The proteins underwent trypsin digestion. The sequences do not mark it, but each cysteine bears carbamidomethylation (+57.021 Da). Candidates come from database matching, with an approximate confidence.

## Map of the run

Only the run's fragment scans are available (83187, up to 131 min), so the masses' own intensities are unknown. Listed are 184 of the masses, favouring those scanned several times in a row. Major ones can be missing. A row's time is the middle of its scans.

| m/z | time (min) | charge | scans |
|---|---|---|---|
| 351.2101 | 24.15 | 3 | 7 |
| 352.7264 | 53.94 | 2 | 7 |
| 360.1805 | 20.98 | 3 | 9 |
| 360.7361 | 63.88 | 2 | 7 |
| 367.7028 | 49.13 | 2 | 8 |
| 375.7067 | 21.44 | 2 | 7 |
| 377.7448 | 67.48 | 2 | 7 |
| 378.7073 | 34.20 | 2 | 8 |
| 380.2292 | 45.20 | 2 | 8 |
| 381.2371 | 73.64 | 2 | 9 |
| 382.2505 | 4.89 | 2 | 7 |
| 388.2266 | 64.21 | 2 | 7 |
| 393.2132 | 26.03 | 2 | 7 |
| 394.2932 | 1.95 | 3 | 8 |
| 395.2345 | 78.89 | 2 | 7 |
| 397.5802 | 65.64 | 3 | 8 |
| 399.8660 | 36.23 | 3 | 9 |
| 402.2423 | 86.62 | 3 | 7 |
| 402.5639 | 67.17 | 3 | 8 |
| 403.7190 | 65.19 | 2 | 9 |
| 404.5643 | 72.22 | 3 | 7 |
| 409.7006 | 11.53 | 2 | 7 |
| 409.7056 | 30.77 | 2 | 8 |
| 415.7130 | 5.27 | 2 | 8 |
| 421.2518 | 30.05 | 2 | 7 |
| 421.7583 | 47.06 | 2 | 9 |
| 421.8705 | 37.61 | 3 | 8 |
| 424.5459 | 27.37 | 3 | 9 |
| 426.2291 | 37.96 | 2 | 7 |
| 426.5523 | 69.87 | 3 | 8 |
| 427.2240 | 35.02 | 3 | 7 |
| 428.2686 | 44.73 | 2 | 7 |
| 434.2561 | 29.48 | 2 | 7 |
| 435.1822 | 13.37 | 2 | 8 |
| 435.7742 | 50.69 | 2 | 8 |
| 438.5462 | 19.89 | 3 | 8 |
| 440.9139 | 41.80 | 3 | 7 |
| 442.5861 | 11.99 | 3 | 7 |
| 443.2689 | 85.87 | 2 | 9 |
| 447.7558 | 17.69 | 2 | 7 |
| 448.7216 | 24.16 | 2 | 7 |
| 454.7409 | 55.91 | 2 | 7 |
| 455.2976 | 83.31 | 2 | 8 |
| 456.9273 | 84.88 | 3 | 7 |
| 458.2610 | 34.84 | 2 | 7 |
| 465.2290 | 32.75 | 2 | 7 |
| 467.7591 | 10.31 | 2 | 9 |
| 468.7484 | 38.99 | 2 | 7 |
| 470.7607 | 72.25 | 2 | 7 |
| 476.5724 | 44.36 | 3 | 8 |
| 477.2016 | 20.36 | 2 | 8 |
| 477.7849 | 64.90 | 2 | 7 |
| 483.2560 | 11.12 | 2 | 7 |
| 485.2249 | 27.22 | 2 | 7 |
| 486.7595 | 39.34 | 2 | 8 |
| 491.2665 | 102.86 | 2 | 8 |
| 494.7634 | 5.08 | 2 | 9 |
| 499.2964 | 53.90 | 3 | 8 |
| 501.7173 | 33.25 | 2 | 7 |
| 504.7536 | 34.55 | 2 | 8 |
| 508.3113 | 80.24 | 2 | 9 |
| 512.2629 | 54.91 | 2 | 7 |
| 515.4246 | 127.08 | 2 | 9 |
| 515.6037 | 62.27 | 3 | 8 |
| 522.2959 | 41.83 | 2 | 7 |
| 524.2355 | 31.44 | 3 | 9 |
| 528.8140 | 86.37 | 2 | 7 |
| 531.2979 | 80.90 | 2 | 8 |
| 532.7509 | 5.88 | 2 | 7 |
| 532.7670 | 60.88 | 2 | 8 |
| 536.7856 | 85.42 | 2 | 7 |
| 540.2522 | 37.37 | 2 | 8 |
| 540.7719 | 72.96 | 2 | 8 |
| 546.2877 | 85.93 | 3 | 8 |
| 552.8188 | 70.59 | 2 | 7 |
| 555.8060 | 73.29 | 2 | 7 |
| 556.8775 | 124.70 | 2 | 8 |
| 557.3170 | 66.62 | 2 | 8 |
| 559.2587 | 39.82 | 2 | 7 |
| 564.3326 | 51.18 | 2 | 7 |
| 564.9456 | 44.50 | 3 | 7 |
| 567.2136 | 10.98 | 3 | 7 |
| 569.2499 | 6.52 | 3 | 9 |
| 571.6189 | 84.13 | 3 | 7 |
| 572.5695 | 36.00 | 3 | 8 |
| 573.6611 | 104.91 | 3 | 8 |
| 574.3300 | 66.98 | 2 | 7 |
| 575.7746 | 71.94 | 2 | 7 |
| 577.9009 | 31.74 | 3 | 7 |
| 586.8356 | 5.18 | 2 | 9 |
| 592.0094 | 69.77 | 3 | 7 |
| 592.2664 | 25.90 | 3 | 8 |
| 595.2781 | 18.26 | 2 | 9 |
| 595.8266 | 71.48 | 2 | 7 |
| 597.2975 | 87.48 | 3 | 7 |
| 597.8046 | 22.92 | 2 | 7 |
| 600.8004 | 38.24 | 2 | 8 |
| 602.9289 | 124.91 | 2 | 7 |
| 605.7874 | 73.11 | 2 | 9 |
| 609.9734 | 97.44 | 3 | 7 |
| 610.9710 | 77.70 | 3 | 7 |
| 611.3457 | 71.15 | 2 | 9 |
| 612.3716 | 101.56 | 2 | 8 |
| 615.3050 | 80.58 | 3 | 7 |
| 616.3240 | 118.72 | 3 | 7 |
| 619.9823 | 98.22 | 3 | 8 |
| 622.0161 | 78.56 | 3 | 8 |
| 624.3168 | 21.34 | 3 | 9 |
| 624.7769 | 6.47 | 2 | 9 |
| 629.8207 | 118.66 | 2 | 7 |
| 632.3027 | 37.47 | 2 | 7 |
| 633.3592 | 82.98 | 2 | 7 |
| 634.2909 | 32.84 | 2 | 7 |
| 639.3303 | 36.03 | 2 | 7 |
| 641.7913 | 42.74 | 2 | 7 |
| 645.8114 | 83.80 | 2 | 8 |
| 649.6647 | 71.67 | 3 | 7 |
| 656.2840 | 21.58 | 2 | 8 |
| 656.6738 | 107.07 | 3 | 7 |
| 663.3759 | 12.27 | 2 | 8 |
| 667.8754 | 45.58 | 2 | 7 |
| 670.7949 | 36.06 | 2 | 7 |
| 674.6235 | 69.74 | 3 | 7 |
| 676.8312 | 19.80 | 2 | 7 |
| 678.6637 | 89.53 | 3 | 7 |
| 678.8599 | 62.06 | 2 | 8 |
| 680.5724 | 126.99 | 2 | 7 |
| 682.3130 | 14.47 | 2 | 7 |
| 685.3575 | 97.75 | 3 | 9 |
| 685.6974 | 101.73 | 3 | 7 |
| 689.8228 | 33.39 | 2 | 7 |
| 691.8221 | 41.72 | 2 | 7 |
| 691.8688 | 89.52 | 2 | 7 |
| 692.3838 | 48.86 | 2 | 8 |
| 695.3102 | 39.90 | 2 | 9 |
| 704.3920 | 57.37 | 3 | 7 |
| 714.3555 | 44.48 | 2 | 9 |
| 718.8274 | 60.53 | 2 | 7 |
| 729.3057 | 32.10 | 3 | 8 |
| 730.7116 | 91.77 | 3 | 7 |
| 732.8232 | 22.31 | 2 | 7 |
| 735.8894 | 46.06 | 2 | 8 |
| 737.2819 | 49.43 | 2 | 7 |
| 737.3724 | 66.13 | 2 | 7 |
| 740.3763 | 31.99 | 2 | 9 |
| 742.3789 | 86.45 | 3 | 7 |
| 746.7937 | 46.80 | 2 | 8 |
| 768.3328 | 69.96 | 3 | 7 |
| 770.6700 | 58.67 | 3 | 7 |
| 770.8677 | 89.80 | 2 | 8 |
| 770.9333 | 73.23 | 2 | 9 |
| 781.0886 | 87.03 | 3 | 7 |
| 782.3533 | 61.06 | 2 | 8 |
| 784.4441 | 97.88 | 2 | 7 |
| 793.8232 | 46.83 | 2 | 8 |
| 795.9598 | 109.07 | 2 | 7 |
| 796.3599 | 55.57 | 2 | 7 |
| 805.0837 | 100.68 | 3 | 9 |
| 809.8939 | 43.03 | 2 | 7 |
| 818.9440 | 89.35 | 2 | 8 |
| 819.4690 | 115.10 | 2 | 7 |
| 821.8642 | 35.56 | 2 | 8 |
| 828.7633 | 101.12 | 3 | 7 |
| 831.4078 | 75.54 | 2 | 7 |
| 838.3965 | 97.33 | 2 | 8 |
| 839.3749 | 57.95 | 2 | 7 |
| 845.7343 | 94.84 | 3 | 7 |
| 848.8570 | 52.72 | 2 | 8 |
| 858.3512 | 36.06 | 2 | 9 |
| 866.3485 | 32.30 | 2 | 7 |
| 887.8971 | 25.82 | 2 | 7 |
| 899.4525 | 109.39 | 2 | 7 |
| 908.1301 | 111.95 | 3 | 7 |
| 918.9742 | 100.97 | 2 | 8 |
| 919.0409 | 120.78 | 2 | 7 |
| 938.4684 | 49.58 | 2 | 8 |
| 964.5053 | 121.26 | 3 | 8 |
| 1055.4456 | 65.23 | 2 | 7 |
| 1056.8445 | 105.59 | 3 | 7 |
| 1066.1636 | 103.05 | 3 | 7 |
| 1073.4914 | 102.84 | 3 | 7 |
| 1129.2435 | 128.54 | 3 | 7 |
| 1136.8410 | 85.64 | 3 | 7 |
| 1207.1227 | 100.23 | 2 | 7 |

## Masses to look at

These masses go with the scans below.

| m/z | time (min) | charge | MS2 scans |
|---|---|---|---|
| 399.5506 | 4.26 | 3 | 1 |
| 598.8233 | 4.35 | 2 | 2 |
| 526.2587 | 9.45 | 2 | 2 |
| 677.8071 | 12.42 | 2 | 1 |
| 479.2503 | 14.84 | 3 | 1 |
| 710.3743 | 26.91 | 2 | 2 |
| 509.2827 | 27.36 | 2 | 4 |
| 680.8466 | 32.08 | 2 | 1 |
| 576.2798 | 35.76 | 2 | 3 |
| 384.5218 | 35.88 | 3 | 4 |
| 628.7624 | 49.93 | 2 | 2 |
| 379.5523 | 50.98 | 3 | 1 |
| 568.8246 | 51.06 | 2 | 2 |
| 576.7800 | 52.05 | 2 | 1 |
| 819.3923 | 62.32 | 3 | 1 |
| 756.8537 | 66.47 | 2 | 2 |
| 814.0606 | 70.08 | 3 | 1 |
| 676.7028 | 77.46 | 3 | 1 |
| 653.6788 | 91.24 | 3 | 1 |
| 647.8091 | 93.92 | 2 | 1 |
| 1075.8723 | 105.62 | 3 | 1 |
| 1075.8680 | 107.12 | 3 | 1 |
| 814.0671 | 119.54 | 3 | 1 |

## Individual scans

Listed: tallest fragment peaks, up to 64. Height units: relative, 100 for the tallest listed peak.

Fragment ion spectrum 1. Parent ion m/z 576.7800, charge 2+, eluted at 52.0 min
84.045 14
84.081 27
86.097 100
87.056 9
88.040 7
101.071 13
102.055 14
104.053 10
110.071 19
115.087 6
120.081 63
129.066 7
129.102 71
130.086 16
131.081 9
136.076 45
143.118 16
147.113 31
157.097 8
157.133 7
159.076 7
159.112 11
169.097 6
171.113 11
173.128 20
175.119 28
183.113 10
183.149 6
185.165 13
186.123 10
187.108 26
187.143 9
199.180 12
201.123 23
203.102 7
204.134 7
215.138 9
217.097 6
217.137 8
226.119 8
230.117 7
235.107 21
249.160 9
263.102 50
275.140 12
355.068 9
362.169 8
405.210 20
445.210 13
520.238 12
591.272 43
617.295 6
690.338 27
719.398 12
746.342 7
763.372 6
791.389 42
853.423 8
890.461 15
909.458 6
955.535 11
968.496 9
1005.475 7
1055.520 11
Proposed sequence: FDVTVADGGSGK
Confidence: 99%
Close rivals: none close
Annotation: 84.081 -> imm K-NH3, 88.040 -> imm D, 120.081 -> imm F, 129.102 -> y1-H2O, 130.086 -> y1-NH3, 147.113 -> y1, 186.123 -> y2-H2O, 187.108 -> y2-NH3, 204.134 -> y2, 235.107 -> a2, 263.102 -> b2, 362.169 -> b3, 405.210 -> y5, 445.210 -> b4-H2O, 520.238 -> y6, 591.272 -> y7, 690.338 -> y8, 791.389 -> y9, 890.461 -> y10, 1005.475 -> y11

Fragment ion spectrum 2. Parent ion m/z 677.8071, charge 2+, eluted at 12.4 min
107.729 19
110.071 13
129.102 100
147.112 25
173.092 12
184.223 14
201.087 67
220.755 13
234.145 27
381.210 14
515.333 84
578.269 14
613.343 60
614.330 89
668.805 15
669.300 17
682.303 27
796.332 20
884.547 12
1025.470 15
Proposed sequence: AEETKNGDEFSK
Confidence: 95%
Close rivals: none close
Annotation: 129.102 -> y1-H2O, 147.112 -> y1, 173.092 -> a2, 201.087 -> b2, 234.145 -> y2, 381.210 -> y3, 668.805 -> prec-H2O²⁺, 669.300 -> prec-NH3²⁺, 682.303 -> y6, 796.332 -> y7, 1025.470 -> y9

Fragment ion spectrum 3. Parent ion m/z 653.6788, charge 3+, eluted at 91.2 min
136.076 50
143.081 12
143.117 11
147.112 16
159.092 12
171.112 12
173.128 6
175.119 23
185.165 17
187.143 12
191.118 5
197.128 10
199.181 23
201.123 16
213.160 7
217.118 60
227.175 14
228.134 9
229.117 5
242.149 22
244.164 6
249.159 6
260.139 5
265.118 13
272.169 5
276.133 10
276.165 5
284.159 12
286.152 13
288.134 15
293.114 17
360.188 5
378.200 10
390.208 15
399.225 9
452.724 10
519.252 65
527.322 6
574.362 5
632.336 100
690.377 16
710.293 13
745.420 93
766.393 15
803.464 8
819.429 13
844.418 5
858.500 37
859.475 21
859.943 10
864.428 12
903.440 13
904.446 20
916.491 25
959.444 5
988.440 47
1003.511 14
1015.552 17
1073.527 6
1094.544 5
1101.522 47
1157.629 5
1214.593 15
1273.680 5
Proposed sequence: AAVADMKDGEIILLENTR
Confidence: 98%
Close rivals: none close
Annotation: 143.081 -> b2, 143.117 -> internal AV-CO, 171.112 -> internal AV, 175.119 -> y1, 199.181 -> internal II-CO, 227.175 -> internal II, 242.149 -> b3, 276.165 -> y2, 390.208 -> y3, 519.252 -> y4, 632.336 -> y5, 745.420 -> y6, 858.500 -> y7, 988.440 -> b10, 1073.527 -> a11, 1101.522 -> b11, 1214.593 -> b12

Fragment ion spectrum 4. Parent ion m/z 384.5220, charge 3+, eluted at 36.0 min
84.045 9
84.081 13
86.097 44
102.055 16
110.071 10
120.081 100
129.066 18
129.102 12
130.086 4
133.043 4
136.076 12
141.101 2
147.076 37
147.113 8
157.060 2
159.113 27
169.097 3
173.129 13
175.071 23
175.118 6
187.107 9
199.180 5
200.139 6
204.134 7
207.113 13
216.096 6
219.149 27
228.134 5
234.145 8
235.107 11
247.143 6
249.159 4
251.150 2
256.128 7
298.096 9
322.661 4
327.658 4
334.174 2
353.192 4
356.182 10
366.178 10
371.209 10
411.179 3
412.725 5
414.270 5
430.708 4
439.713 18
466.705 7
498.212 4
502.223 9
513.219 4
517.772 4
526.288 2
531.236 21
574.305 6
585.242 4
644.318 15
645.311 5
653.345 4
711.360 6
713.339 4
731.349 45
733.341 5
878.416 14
Proposed sequence: SSVFSICHSK
Confidence: 99%
Close rivals: none close
Annotation: 84.081 -> imm K-NH3, 86.097 -> imm L/I, 110.071 -> imm H, 120.081 -> imm F, 129.102 -> y1-H2O, 130.086 -> y1-NH3, 133.043 -> imm C(cam), 147.076 -> a2, 147.113 -> y1, 157.060 -> b2-H2O, 159.113 -> internal SV-CO, 169.097 -> internal SV-H2O, 175.071 -> b2, 187.107 -> internal SV, 207.113 -> internal FS-CO, 219.149 -> internal VF-CO, 234.145 -> y2, 235.107 -> internal FS, 247.143 -> internal VF, 256.128 -> b3-H2O, 298.096 -> internal CH, 322.661 -> y5²⁺, 334.174 -> internal SVF, 353.192 -> y3-H2O, 366.178 -> y6²⁺, 411.179 -> internal ICH, 430.708 -> y7-H2O²⁺, 439.713 -> y7²⁺, 498.212 -> internal SICH, 513.219 -> y4-H2O, 531.236 -> y4, 644.318 -> y5, 713.339 -> y6-H2O, 731.349 -> y6, 878.416 -> y7

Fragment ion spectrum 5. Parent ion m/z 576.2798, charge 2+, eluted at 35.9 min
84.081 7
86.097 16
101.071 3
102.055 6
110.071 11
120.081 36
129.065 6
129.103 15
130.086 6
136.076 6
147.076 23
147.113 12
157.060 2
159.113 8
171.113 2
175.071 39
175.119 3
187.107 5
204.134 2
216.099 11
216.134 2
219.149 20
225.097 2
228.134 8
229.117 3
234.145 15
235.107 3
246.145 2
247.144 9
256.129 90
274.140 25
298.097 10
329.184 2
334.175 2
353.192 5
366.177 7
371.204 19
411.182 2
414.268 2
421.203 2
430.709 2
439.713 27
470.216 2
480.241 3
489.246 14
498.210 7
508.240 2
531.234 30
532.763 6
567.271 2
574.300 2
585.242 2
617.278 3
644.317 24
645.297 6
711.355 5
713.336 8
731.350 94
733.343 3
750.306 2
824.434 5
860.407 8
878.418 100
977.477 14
Same neutral mass as scan 4, in a different charge state and at about the same time. Shared peaks include scan 4's y1, y2, y4, y5, y6, y6²⁺, y7 and y7²⁺.
Proposed sequence: SSVFSICHSK
Confidence: 99%
Close rivals: none close
Annotation: 84.081 -> imm K-NH3, 86.097 -> imm L/I, 110.071 -> imm H, 120.081 -> imm F, 129.103 -> y1-H2O, 130.086 -> y1-NH3, 147.076 -> a2, 147.113 -> y1, 157.060 -> b2-H2O, 159.113 -> internal SV-CO, 175.071 -> b2, 187.107 -> internal SV, 216.134 -> y2-H2O, 219.149 -> internal VF-CO, 225.097 -> internal HS, 234.145 -> y2, 235.107 -> internal FS, 246.145 -> a3, 247.144 -> internal VF, 256.129 -> b3-H2O, 274.140 -> b3, 298.097 -> internal CH, 334.175 -> internal SVF, 353.192 -> y3-H2O, 366.177 -> y6²⁺, 371.204 -> y3, 411.182 -> internal ICH, 421.203 -> b4, 430.709 -> y7-H2O²⁺, 439.713 -> y7²⁺, 480.241 -> y8-H2O²⁺, 489.246 -> y8²⁺, 498.210 -> internal SICH, 508.240 -> b5, 531.234 -> y4, 532.763 -> y9²⁺, 567.271 -> prec-H2O²⁺, 644.317 -> y5, 713.336 -> y6-H2O, 731.350 -> y6, 860.407 -> y7-H2O, 878.418 -> y7, 977.477 -> y8

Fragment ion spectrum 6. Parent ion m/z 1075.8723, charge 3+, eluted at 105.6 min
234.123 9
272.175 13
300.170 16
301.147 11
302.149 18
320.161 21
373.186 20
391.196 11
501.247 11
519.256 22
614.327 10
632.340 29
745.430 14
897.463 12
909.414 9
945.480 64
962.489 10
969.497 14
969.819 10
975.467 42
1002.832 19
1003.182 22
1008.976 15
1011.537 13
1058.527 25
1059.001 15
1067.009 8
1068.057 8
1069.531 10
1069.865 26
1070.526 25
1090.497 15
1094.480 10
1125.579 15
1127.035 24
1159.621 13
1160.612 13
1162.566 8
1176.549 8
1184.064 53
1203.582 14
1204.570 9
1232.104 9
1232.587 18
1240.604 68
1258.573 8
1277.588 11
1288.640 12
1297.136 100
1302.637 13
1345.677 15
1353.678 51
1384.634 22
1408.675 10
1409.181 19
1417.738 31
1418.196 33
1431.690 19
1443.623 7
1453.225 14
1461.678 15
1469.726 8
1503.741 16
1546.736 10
Proposed sequence: AFTAQIIINHVQARDDEVIDNMQQALDR selected as M+1
Confidence: 80%
Close rivals: AFTAQIIINHVEARDNEVIDNMQQALDR selected as M+1 [10%]
More than one sequence is compatible with the scan.
Annotation (top candidate): 302.149 -> b3-H2O, 320.161 -> b3, 373.186 -> b4-H2O, 391.196 -> b4, 501.247 -> b5-H2O, 519.256 -> b5, 614.327 -> b6-H2O, 632.340 -> b6, 745.430 -> b7, 897.463 -> b16²⁺, 909.414 -> y15²⁺, 975.467 -> y8, 1008.976 -> y17²⁺, 1011.537 -> b18²⁺, 1058.527 -> y18²⁺, 1068.057 -> b19²⁺, 1069.531 -> prec-H2O³⁺, 1069.865 -> prec-NH3³⁺, 1090.497 -> y9, 1125.579 -> b20²⁺, 1127.035 -> y19²⁺, 1184.064 -> y20²⁺, 1203.582 -> y10, 1232.104 -> y21-NH3²⁺, 1240.604 -> y21²⁺, 1288.640 -> y22-NH3²⁺, 1297.136 -> y22²⁺, 1302.637 -> y11, 1353.678 -> y23²⁺, 1409.181 -> y24-NH3²⁺, 1417.738 -> y24²⁺, 1431.690 -> y12, 1453.225 -> y25²⁺, 1503.741 -> y26²⁺, 1546.736 -> y13

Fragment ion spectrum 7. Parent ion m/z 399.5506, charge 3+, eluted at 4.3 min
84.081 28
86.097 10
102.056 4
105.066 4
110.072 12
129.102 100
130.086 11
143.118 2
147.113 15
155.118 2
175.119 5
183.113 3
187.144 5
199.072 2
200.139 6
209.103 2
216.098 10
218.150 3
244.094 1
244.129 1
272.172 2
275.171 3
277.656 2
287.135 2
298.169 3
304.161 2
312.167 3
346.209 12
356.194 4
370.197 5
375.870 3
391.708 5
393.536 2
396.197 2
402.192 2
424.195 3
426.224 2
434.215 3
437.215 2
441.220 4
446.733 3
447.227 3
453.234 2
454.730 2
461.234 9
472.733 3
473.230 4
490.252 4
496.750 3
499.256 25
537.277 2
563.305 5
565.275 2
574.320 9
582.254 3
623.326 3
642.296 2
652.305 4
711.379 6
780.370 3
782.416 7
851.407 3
Proposed sequence: AKSQAHIDAGAK
Confidence: 99%
Close rivals: none close
Annotation: 84.081 -> imm K-NH3, 86.097 -> imm L/I, 110.072 -> imm H, 129.102 -> y1-H2O, 130.086 -> y1-NH3, 147.113 -> y1, 183.113 -> b2-NH3, 200.139 -> b2, 209.103 -> internal AH, 216.098 -> internal SQ, 218.150 -> y2, 244.094 -> internal DAG, 275.171 -> y3, 287.135 -> internal SQA, 304.161 -> y9³⁺, 312.167 -> b6²⁺, 346.209 -> y4, 356.194 -> y7²⁺, 375.870 -> y11³⁺, 391.708 -> y8²⁺, 424.195 -> internal SQAH, 426.224 -> b8²⁺, 437.215 -> internal AHID, 446.733 -> y9-H2O²⁺, 447.227 -> y9-NH3²⁺, 461.234 -> y5, 490.252 -> b10²⁺, 499.256 -> y10²⁺, 563.305 -> y11²⁺, 574.320 -> y6, 623.326 -> b6, 711.379 -> y7, 782.416 -> y8

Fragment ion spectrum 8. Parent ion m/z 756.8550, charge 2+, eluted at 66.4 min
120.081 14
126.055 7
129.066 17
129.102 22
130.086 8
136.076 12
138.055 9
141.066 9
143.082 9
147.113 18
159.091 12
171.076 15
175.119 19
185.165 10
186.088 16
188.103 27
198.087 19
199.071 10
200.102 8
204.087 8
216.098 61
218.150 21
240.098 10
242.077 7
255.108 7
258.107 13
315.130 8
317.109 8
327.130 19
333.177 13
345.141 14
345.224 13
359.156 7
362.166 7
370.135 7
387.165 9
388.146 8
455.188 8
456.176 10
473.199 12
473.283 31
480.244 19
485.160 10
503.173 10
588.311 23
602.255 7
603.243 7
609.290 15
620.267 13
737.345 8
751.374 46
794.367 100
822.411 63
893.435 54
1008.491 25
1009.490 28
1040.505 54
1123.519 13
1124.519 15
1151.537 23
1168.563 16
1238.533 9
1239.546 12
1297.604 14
Proposed sequence: NTEQFVGQEFDAK
Confidence: 99%
Close rivals: none close
Annotation: 120.081 -> imm F, 129.102 -> y1-H2O, 130.086 -> y1-NH3, 147.113 -> y1, 186.088 -> internal GQ, 188.103 -> a2, 198.087 -> b2-H2O, 199.071 -> b2-NH3, 216.098 -> b2, 218.150 -> y2, 240.098 -> internal EQ-H2O, 258.107 -> internal EQ, 315.130 -> internal GQE, 327.130 -> b3-H2O, 333.177 -> y3, 345.141 -> b3, 359.156 -> internal TEQ, 455.188 -> b4-H2O, 456.176 -> b4-NH3, 473.199 -> b4, 480.244 -> y4, 602.255 -> b5-H2O, 603.243 -> b5-NH3, 609.290 -> y5, 620.267 -> b5, 737.345 -> y6, 794.367 -> y7, 893.435 -> y8, 1040.505 -> y9, 1151.537 -> y10-NH3, 1168.563 -> y10, 1297.604 -> y11

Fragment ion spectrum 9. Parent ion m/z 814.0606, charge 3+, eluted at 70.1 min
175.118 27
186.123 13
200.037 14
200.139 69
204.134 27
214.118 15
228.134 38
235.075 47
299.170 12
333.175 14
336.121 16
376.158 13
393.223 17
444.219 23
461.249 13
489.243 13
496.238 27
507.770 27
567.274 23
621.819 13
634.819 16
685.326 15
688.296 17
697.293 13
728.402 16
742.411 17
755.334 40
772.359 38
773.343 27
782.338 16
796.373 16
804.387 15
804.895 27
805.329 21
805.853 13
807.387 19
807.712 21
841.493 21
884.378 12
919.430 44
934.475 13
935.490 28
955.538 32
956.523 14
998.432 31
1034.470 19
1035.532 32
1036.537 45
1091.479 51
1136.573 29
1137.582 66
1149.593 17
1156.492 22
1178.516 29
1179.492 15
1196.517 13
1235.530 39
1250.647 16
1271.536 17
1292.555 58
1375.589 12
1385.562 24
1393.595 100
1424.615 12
Proposed sequence: NIAKPAFVNVNDGTNEGMAYEGK selected as M+1
Confidence: 98%
Close rivals: none close
Annotation: 186.123 -> y2-H2O, 200.139 -> a2, 204.134 -> y2, 228.134 -> b2, 299.170 -> b3, 333.175 -> y3, 496.238 -> y4, 567.274 -> y5, 742.411 -> b7, 755.334 -> y7, 807.712 -> prec-H2O³⁺, 841.493 -> b8, 884.378 -> y8, 955.538 -> b9, 998.432 -> y9, 1156.492 -> y11, 1271.536 -> y12, 1385.562 -> y13

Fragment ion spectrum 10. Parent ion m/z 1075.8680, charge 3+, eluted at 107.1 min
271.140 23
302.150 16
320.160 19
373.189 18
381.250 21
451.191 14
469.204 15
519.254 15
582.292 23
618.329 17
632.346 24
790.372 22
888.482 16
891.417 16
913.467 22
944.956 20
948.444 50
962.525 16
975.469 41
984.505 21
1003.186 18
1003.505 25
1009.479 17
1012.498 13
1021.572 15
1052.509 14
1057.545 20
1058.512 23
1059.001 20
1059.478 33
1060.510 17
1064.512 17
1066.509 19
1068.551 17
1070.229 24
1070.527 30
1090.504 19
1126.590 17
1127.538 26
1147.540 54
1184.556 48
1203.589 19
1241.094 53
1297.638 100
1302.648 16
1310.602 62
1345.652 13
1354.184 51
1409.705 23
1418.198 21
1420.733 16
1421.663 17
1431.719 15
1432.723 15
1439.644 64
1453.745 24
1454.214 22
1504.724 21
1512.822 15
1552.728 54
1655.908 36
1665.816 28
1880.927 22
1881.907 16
Proposed sequence: AFTAQIIINHVEARDDEVIDNMQQALDR
Confidence: 99%
Close rivals: none close
Annotation: 302.150 -> b3-H2O, 320.160 -> b3, 373.189 -> b4-H2O, 519.254 -> b5, 632.346 -> b6, 944.956 -> y16²⁺, 975.469 -> y8, 1003.505 -> b18-NH3²⁺, 1009.479 -> y17²⁺, 1059.001 -> y18²⁺, 1068.551 -> b19²⁺, 1090.504 -> y9, 1127.538 -> y19²⁺, 1184.556 -> y20²⁺, 1203.589 -> y10, 1241.094 -> y21²⁺, 1297.638 -> y22²⁺, 1302.648 -> y11, 1345.652 -> y23-NH3²⁺, 1354.184 -> y23²⁺, 1409.705 -> y24-NH3²⁺, 1418.198 -> y24²⁺, 1453.745 -> y25²⁺

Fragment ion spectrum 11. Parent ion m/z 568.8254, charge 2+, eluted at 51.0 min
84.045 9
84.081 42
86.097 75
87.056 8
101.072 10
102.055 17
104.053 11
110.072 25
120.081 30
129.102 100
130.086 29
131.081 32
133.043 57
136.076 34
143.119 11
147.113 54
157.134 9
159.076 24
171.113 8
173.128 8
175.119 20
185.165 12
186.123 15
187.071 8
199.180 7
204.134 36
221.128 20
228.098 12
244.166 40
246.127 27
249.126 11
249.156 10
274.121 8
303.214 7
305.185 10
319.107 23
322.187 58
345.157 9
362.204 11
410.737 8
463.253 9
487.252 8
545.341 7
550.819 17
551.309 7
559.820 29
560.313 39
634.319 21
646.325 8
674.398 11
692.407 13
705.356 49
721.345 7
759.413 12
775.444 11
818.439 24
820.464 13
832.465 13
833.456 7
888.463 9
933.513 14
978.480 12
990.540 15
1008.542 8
Proposed sequence: RLGFSLTGTGK
Confidence: 99%
Close rivals: none close
Annotation: 84.081 -> imm K-NH3, 86.097 -> imm L/I, 120.081 -> imm F, 129.102 -> y1-H2O, 130.086 -> y1-NH3, 147.113 -> y1, 186.123 -> y2-H2O, 204.134 -> y2, 305.185 -> y3, 362.204 -> y4, 463.253 -> y5, 487.252 -> b10-NH3²⁺, 559.820 -> prec-H2O²⁺, 560.313 -> prec-NH3²⁺, 674.398 -> b6, 775.444 -> b7, 832.465 -> b8, 933.513 -> b9, 990.540 -> b10

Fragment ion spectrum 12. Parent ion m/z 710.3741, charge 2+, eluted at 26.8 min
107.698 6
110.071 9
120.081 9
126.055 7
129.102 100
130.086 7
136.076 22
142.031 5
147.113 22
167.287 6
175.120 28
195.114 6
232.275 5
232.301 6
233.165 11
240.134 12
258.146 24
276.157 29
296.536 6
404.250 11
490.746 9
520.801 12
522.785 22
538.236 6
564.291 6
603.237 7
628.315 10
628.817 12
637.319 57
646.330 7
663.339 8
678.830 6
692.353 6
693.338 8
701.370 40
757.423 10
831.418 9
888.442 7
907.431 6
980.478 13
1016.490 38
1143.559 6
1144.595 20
Proposed sequence: FLDRMPAGQKEK
Confidence: 99%
Close rivals: none close
Annotation: 120.081 -> imm F, 129.102 -> y1-H2O, 130.086 -> y1-NH3, 147.113 -> y1, 233.165 -> a2, 258.146 -> y2-H2O, 276.157 -> y2, 404.250 -> y3, 522.785 -> y9²⁺, 564.291 -> b10-NH3²⁺, 628.315 -> b11-H2O²⁺, 628.817 -> b11-NH3²⁺, 637.319 -> b11²⁺, 701.370 -> prec-H2O²⁺, 757.423 -> y7, 831.418 -> b7, 888.442 -> b8, 1016.490 -> b9, 1144.595 -> b10

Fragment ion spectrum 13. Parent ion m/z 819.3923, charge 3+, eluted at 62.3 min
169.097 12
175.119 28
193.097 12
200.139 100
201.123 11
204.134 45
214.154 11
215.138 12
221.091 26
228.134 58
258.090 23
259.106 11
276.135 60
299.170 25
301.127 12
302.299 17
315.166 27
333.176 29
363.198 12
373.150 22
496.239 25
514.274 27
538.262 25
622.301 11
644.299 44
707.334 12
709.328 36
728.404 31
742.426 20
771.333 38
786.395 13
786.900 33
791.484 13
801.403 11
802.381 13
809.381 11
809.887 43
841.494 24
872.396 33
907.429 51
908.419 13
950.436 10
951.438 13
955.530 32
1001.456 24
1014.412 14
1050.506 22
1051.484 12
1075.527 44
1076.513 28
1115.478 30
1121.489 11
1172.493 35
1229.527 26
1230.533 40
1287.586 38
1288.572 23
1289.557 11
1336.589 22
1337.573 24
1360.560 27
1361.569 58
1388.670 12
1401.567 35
Proposed sequence: NIAKPAFVNVNDGTNEGM[+15.9949]AYEGK selected as M+1
Confidence: 99%
Close rivals: none close
Annotation: 200.139 -> a2, 204.134 -> y2, 228.134 -> b2, 299.170 -> b3, 315.166 -> y3-H2O, 333.176 -> y3, 363.198 -> b7-NH3²⁺, 496.239 -> y4, 707.334 -> y7-CH4SO, 742.426 -> b7, 771.333 -> y7, 841.494 -> b8, 955.530 -> b9, 1014.412 -> y9, 1115.478 -> y10, 1172.493 -> y11, 1401.567 -> y13

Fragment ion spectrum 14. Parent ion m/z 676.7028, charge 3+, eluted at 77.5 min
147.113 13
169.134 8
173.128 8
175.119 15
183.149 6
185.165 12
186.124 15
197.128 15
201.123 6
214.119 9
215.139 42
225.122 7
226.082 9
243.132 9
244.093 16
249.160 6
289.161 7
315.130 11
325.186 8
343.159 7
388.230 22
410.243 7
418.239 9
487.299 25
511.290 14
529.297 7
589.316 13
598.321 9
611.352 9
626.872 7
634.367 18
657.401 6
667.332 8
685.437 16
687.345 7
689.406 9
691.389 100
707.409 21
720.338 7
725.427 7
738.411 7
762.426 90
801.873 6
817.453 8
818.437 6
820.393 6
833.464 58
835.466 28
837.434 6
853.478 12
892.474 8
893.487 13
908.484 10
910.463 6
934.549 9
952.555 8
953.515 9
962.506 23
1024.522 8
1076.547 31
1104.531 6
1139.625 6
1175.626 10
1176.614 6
Proposed sequence: EIGKTPVQVNEAAGFVVNR
Confidence: 99%
Close rivals: none close
Annotation: 169.134 -> internal PV-CO, 175.119 -> y1, 186.124 -> internal GK, 197.128 -> internal PV, 214.119 -> internal VN, 215.139 -> a2, 225.122 -> b2-H2O, 226.082 -> internal NE-H2O, 243.132 -> b2, 244.093 -> internal NE, 289.161 -> y2, 315.130 -> internal NEA, 325.186 -> internal PVQ, 343.159 -> internal VNE, 388.230 -> y3, 410.243 -> b4-H2O, 418.239 -> b8-H2O²⁺, 487.299 -> y4, 511.290 -> b5-H2O, 529.297 -> b5, 589.316 -> b11-H2O²⁺, 598.321 -> b11²⁺, 634.367 -> y5, 691.389 -> y6, 707.409 -> b7-H2O, 725.427 -> b7, 762.426 -> y7, 833.464 -> y8, 835.466 -> b8-H2O, 853.478 -> b8, 893.487 -> y17²⁺, 952.555 -> b9, 962.506 -> y9, 1076.547 -> y10, 1175.626 -> y11

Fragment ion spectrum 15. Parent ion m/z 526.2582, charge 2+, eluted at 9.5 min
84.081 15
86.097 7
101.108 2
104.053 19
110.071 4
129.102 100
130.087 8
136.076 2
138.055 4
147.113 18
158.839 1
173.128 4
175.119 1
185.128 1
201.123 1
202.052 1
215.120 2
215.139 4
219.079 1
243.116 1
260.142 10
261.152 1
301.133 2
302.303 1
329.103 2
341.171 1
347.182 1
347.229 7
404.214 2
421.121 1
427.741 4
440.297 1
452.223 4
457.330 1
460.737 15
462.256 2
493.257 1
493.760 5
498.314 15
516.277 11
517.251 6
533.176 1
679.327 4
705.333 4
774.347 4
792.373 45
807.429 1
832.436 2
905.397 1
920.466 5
Proposed sequence: MKSNEDSLK
Confidence: 99%
Close rivals: none close
Annotation: 84.081 -> imm K-NH3, 86.097 -> imm L/I, 101.108 -> imm K, 104.053 -> imm M, 129.102 -> y1-H2O, 130.087 -> y1-NH3, 147.113 -> y1, 173.128 -> internal SL-CO, 201.123 -> internal SL, 243.116 -> b2-NH3, 260.142 -> b2, 347.229 -> y3, 452.223 -> y8-NH3²⁺, 460.737 -> y8²⁺, 462.256 -> y4, 517.251 -> prec-H2O²⁺, 792.373 -> y7, 905.397 -> b8, 920.466 -> y8

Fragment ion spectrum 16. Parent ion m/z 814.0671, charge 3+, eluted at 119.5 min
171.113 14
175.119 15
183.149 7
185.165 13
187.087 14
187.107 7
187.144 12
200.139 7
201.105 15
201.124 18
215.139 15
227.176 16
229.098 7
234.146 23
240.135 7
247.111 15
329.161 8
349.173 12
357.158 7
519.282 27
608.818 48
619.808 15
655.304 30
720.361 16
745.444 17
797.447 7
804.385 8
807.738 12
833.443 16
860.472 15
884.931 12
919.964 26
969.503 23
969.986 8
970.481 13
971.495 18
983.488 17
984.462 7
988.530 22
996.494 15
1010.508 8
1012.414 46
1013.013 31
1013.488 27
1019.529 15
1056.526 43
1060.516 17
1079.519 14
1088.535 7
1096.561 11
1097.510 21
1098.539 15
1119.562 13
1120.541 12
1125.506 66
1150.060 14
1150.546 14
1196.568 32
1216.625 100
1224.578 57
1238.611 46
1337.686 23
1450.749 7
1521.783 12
Proposed sequence: AAWSSVADMAIVPMQDLLGLDSK and a sodium ion in place of a proton (+21.982 Da), position not fixed by the fragments
Confidence: 90%
Close rivals: none close
Annotation: 171.113 -> internal VA, 187.107 -> internal SV, 227.176 -> internal LL, 234.146 -> y2, 329.161 -> b3, 349.173 -> y3, 357.158 -> internal PMQ, 519.282 -> y5, 608.818 -> y11²⁺, 745.444 -> y7, 860.472 -> y8, 919.964 -> y17²⁺, 969.503 -> y18²⁺, 971.495 -> y9-NH3, 988.530 -> y9, 1012.414 -> b10, 1013.013 -> y19²⁺, 1056.526 -> y20²⁺, 1097.510 -> a11, 1119.562 -> y10, 1125.506 -> b11, 1216.625 -> y11, 1224.578 -> b12

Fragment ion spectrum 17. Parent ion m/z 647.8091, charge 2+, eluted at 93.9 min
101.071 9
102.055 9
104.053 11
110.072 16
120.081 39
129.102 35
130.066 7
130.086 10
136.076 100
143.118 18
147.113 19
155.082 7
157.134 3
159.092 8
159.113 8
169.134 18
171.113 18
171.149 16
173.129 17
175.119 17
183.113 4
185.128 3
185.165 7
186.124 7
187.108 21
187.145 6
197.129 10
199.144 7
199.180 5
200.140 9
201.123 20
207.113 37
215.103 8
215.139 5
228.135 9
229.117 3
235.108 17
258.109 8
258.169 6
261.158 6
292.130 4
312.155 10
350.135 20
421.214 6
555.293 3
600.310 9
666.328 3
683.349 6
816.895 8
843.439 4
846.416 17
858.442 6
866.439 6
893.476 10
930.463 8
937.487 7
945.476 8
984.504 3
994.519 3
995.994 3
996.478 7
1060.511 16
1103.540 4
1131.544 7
Proposed sequence: YADVYQNFFK
Confidence: 99%
Close rivals: none close
Annotation: 101.071 -> imm Q, 120.081 -> imm F, 129.102 -> y1-H2O, 130.086 -> y1-NH3, 136.076 -> imm Y, 147.113 -> y1, 207.113 -> a2, 235.108 -> b2, 350.135 -> b3, 555.293 -> y4, 666.328 -> y5-NH3, 683.349 -> y5, 846.416 -> y6, 945.476 -> y7, 1060.511 -> y8, 1131.544 -> y9

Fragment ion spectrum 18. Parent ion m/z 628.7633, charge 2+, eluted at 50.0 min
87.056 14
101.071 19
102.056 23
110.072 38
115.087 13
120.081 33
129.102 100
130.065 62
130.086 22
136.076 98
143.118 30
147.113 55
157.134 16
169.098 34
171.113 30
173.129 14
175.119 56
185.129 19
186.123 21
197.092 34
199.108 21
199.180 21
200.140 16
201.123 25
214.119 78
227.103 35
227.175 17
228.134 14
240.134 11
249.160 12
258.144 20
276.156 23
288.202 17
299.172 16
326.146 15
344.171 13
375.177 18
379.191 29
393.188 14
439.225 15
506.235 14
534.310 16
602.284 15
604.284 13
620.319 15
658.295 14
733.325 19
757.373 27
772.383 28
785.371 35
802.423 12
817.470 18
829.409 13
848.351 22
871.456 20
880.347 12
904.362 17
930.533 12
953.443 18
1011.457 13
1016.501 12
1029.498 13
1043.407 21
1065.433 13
Proposed sequence: unassigned

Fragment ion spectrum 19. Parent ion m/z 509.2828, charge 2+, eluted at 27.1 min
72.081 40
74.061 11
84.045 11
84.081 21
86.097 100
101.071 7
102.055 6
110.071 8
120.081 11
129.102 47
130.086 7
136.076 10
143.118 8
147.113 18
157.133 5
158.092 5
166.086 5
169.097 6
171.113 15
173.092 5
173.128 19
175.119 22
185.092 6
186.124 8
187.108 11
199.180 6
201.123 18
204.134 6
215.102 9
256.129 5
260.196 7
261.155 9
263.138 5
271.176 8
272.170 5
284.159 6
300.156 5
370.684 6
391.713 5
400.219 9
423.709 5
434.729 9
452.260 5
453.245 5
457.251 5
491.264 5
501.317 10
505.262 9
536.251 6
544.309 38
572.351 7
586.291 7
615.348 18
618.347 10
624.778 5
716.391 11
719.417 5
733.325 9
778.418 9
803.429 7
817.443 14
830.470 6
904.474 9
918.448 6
Proposed sequence: TLSTAPSVNK
Confidence: 99%
Close rivals: none close
Annotation: 72.081 -> imm V, 74.061 -> a1, 84.081 -> imm K-NH3, 86.097 -> imm L/I, 129.102 -> y1-H2O, 130.086 -> y1-NH3, 147.113 -> y1, 256.129 -> internal APS, 261.155 -> y2, 284.159 -> b3-H2O, 544.309 -> y5, 615.348 -> y6, 716.391 -> y7, 803.429 -> y8

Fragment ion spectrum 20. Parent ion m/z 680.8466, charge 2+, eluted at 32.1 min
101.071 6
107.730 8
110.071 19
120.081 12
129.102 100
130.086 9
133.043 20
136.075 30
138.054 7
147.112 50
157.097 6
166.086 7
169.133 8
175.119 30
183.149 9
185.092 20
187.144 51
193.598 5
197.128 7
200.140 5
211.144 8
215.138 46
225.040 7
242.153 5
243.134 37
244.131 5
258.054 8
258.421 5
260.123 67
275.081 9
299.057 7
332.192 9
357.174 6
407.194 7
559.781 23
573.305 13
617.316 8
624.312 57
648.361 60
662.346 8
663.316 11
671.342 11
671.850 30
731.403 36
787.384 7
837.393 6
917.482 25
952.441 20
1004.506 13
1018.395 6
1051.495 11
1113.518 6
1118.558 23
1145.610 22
Proposed sequence: IENSWGDKVGQK
Confidence: 99%
Close rivals: none close
Annotation: 101.071 -> imm Q, 129.102 -> y1-H2O, 130.086 -> y1-NH3, 147.112 -> y1, 215.138 -> a2, 243.134 -> b2, 332.192 -> y3, 357.174 -> b3, 559.781 -> y10²⁺, 731.403 -> y7, 917.482 -> y8, 1004.506 -> y9, 1118.558 -> y10

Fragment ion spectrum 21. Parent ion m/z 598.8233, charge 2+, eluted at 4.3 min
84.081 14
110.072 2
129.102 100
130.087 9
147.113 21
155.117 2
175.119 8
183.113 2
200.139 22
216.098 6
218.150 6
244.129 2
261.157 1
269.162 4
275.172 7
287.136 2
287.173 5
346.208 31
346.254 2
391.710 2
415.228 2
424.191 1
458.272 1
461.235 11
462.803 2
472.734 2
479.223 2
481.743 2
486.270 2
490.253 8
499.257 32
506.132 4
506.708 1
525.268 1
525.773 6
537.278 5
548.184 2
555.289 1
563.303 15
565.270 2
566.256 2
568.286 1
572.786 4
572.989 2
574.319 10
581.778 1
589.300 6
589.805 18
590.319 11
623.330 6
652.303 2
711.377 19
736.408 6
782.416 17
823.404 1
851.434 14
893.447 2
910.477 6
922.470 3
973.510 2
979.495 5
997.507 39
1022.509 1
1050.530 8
Same neutral mass as scan 7, at another charge and at about the same time. The peaks in common include scan 7's y4, y5, y6, y7, y8, y8²⁺, y10²⁺ and y11²⁺.
Proposed sequence: AKSQAHIDAGAK
Confidence: 99%
Close rivals: none close
Annotation: 84.081 -> imm K-NH3, 110.072 -> imm H, 129.102 -> y1-H2O, 130.087 -> y1-NH3, 147.113 -> y1, 183.113 -> b2-NH3, 200.139 -> b2, 216.098 -> internal SQ, 218.150 -> y2, 269.162 -> b3-H2O, 275.172 -> y3, 287.136 -> internal SQA, 287.173 -> b3, 346.208 -> y4, 391.710 -> y8²⁺, 415.228 -> b4, 424.191 -> internal SQAH, 458.272 -> a5, 461.235 -> y5, 481.743 -> b10-NH3²⁺, 486.270 -> b5, 490.253 -> b10²⁺, 499.257 -> y10²⁺, 525.773 -> b11²⁺, 563.303 -> y11²⁺, 574.319 -> y6, 590.319 -> prec-NH3²⁺, 623.330 -> b6, 711.377 -> y7, 736.408 -> b7, 782.416 -> y8, 851.434 -> b8, 893.447 -> y9-NH3, 910.477 -> y9, 922.470 -> b9, 979.495 -> b10, 997.507 -> y10, 1050.530 -> b11

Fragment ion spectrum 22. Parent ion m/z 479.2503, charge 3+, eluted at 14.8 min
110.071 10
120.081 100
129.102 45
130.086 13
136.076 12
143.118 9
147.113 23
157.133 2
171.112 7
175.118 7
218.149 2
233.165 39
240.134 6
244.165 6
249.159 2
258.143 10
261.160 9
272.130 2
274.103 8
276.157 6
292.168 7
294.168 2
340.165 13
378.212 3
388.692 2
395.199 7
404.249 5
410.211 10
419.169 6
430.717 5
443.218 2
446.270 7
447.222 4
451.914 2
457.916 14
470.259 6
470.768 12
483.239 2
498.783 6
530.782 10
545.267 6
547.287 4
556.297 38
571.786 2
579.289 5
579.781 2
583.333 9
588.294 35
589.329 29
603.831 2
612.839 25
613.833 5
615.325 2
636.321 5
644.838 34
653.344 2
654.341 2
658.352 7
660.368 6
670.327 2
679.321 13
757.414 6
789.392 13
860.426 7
Against scan 12, this peptide measures about 16.00 Da heavier. Shared peaks include scan 12's y1, y2, y3 and y7. Shifted by that mass, divided by the ion's charge: that scan's y9²⁺ to 530.782.
Proposed sequence: FLDRM[+15.9949]PAGQKEK
Confidence: 99%
Close rivals: none close
Annotation: 120.081 -> imm F, 129.102 -> y1-H2O, 130.086 -> y1-NH3, 147.113 -> y1, 233.165 -> a2, 258.143 -> y2-H2O, 261.160 -> b2, 276.157 -> y2, 340.165 -> b5²⁺, 388.692 -> b6²⁺, 404.249 -> y3, 419.169 -> internal DRM[+15.9949], 457.916 -> prec-CH4SO³⁺, 498.783 -> y9-CH4SO²⁺, 530.782 -> y9²⁺, 556.297 -> y10-CH4SO²⁺, 571.786 -> b10-H2O²⁺, 579.289 -> y10-H2O²⁺, 579.781 -> y10-NH3²⁺, 588.294 -> y10²⁺, 589.329 -> y5, 612.839 -> y11-CH4SO²⁺, 615.325 -> b5-CH4SO, 636.321 -> b11-H2O²⁺, 644.838 -> y11²⁺, 660.368 -> y6, 679.321 -> b5, 757.414 -> y7

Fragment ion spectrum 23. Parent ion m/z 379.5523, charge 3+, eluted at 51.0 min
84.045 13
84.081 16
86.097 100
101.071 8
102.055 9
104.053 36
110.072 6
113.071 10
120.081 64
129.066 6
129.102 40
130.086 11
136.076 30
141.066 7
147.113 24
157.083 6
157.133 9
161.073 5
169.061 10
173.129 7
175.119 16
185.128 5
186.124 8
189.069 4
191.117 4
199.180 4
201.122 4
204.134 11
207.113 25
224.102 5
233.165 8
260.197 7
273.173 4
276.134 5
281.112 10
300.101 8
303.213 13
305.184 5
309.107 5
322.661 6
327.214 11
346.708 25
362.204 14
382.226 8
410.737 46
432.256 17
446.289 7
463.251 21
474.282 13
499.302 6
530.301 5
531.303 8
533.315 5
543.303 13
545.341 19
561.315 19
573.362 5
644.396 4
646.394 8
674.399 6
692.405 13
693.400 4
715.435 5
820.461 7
Same neutral mass as scan 11, in a different charge state and at about the same time. Shared peaks include that scan's b6, y1, y2, y3, y4 and y5.
Proposed sequence: RLGFSLTGTGK
Confidence: 99%
Close rivals: none close
Annotation: 84.081 -> imm K-NH3, 86.097 -> imm L/I, 120.081 -> imm F, 129.102 -> y1-H2O, 130.086 -> y1-NH3, 147.113 -> y1, 186.124 -> y2-H2O, 204.134 -> y2, 305.184 -> y3, 327.214 -> b3, 362.204 -> y4, 446.289 -> a4, 463.251 -> y5, 474.282 -> b4, 543.303 -> b5-H2O, 561.315 -> b5, 674.399 -> b6

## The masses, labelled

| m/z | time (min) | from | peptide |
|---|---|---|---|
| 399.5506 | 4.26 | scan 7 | AKSQAHIDAGAK |
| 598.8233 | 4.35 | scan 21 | AKSQAHIDAGAK |
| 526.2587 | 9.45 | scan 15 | MKSNEDSLK |
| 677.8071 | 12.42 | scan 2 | AEETKNGDEFSK |
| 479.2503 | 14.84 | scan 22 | FLDRM[+15.9949]PAGQKEK |
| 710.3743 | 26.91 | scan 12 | FLDRMPAGQKEK |
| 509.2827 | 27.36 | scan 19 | TLSTAPSVNK |
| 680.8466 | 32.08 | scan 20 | IENSWGDKVGQK |
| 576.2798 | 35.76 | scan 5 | SSVFSICHSK |
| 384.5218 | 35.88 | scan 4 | SSVFSICHSK |
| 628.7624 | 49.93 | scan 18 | unknown |
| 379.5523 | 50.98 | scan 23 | RLGFSLTGTGK |
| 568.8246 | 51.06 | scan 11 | RLGFSLTGTGK |
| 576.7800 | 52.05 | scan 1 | FDVTVADGGSGK |
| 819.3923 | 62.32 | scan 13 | NIAKPAFVNVNDGTNEGM[+15.9949]AYEGK selected as M+1 |
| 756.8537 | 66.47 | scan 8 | NTEQFVGQEFDAK |
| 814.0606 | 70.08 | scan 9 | NIAKPAFVNVNDGTNEGMAYEGK selected as M+1 |
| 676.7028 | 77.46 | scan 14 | EIGKTPVQVNEAAGFVVNR |
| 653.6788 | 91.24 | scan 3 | AAVADMKDGEIILLENTR |
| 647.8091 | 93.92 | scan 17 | YADVYQNFFK |
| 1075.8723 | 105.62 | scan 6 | AFTAQIIINHVQARDDEVIDNMQQALDR selected as M+1 (uncertain) |
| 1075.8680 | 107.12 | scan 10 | AFTAQIIINHVEARDDEVIDNMQQALDR |
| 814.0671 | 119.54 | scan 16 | AAWSSVADMAIVPMQDLLGLDSK with a sodium ion in place of a proton (+21.982 Da); the site is not settled |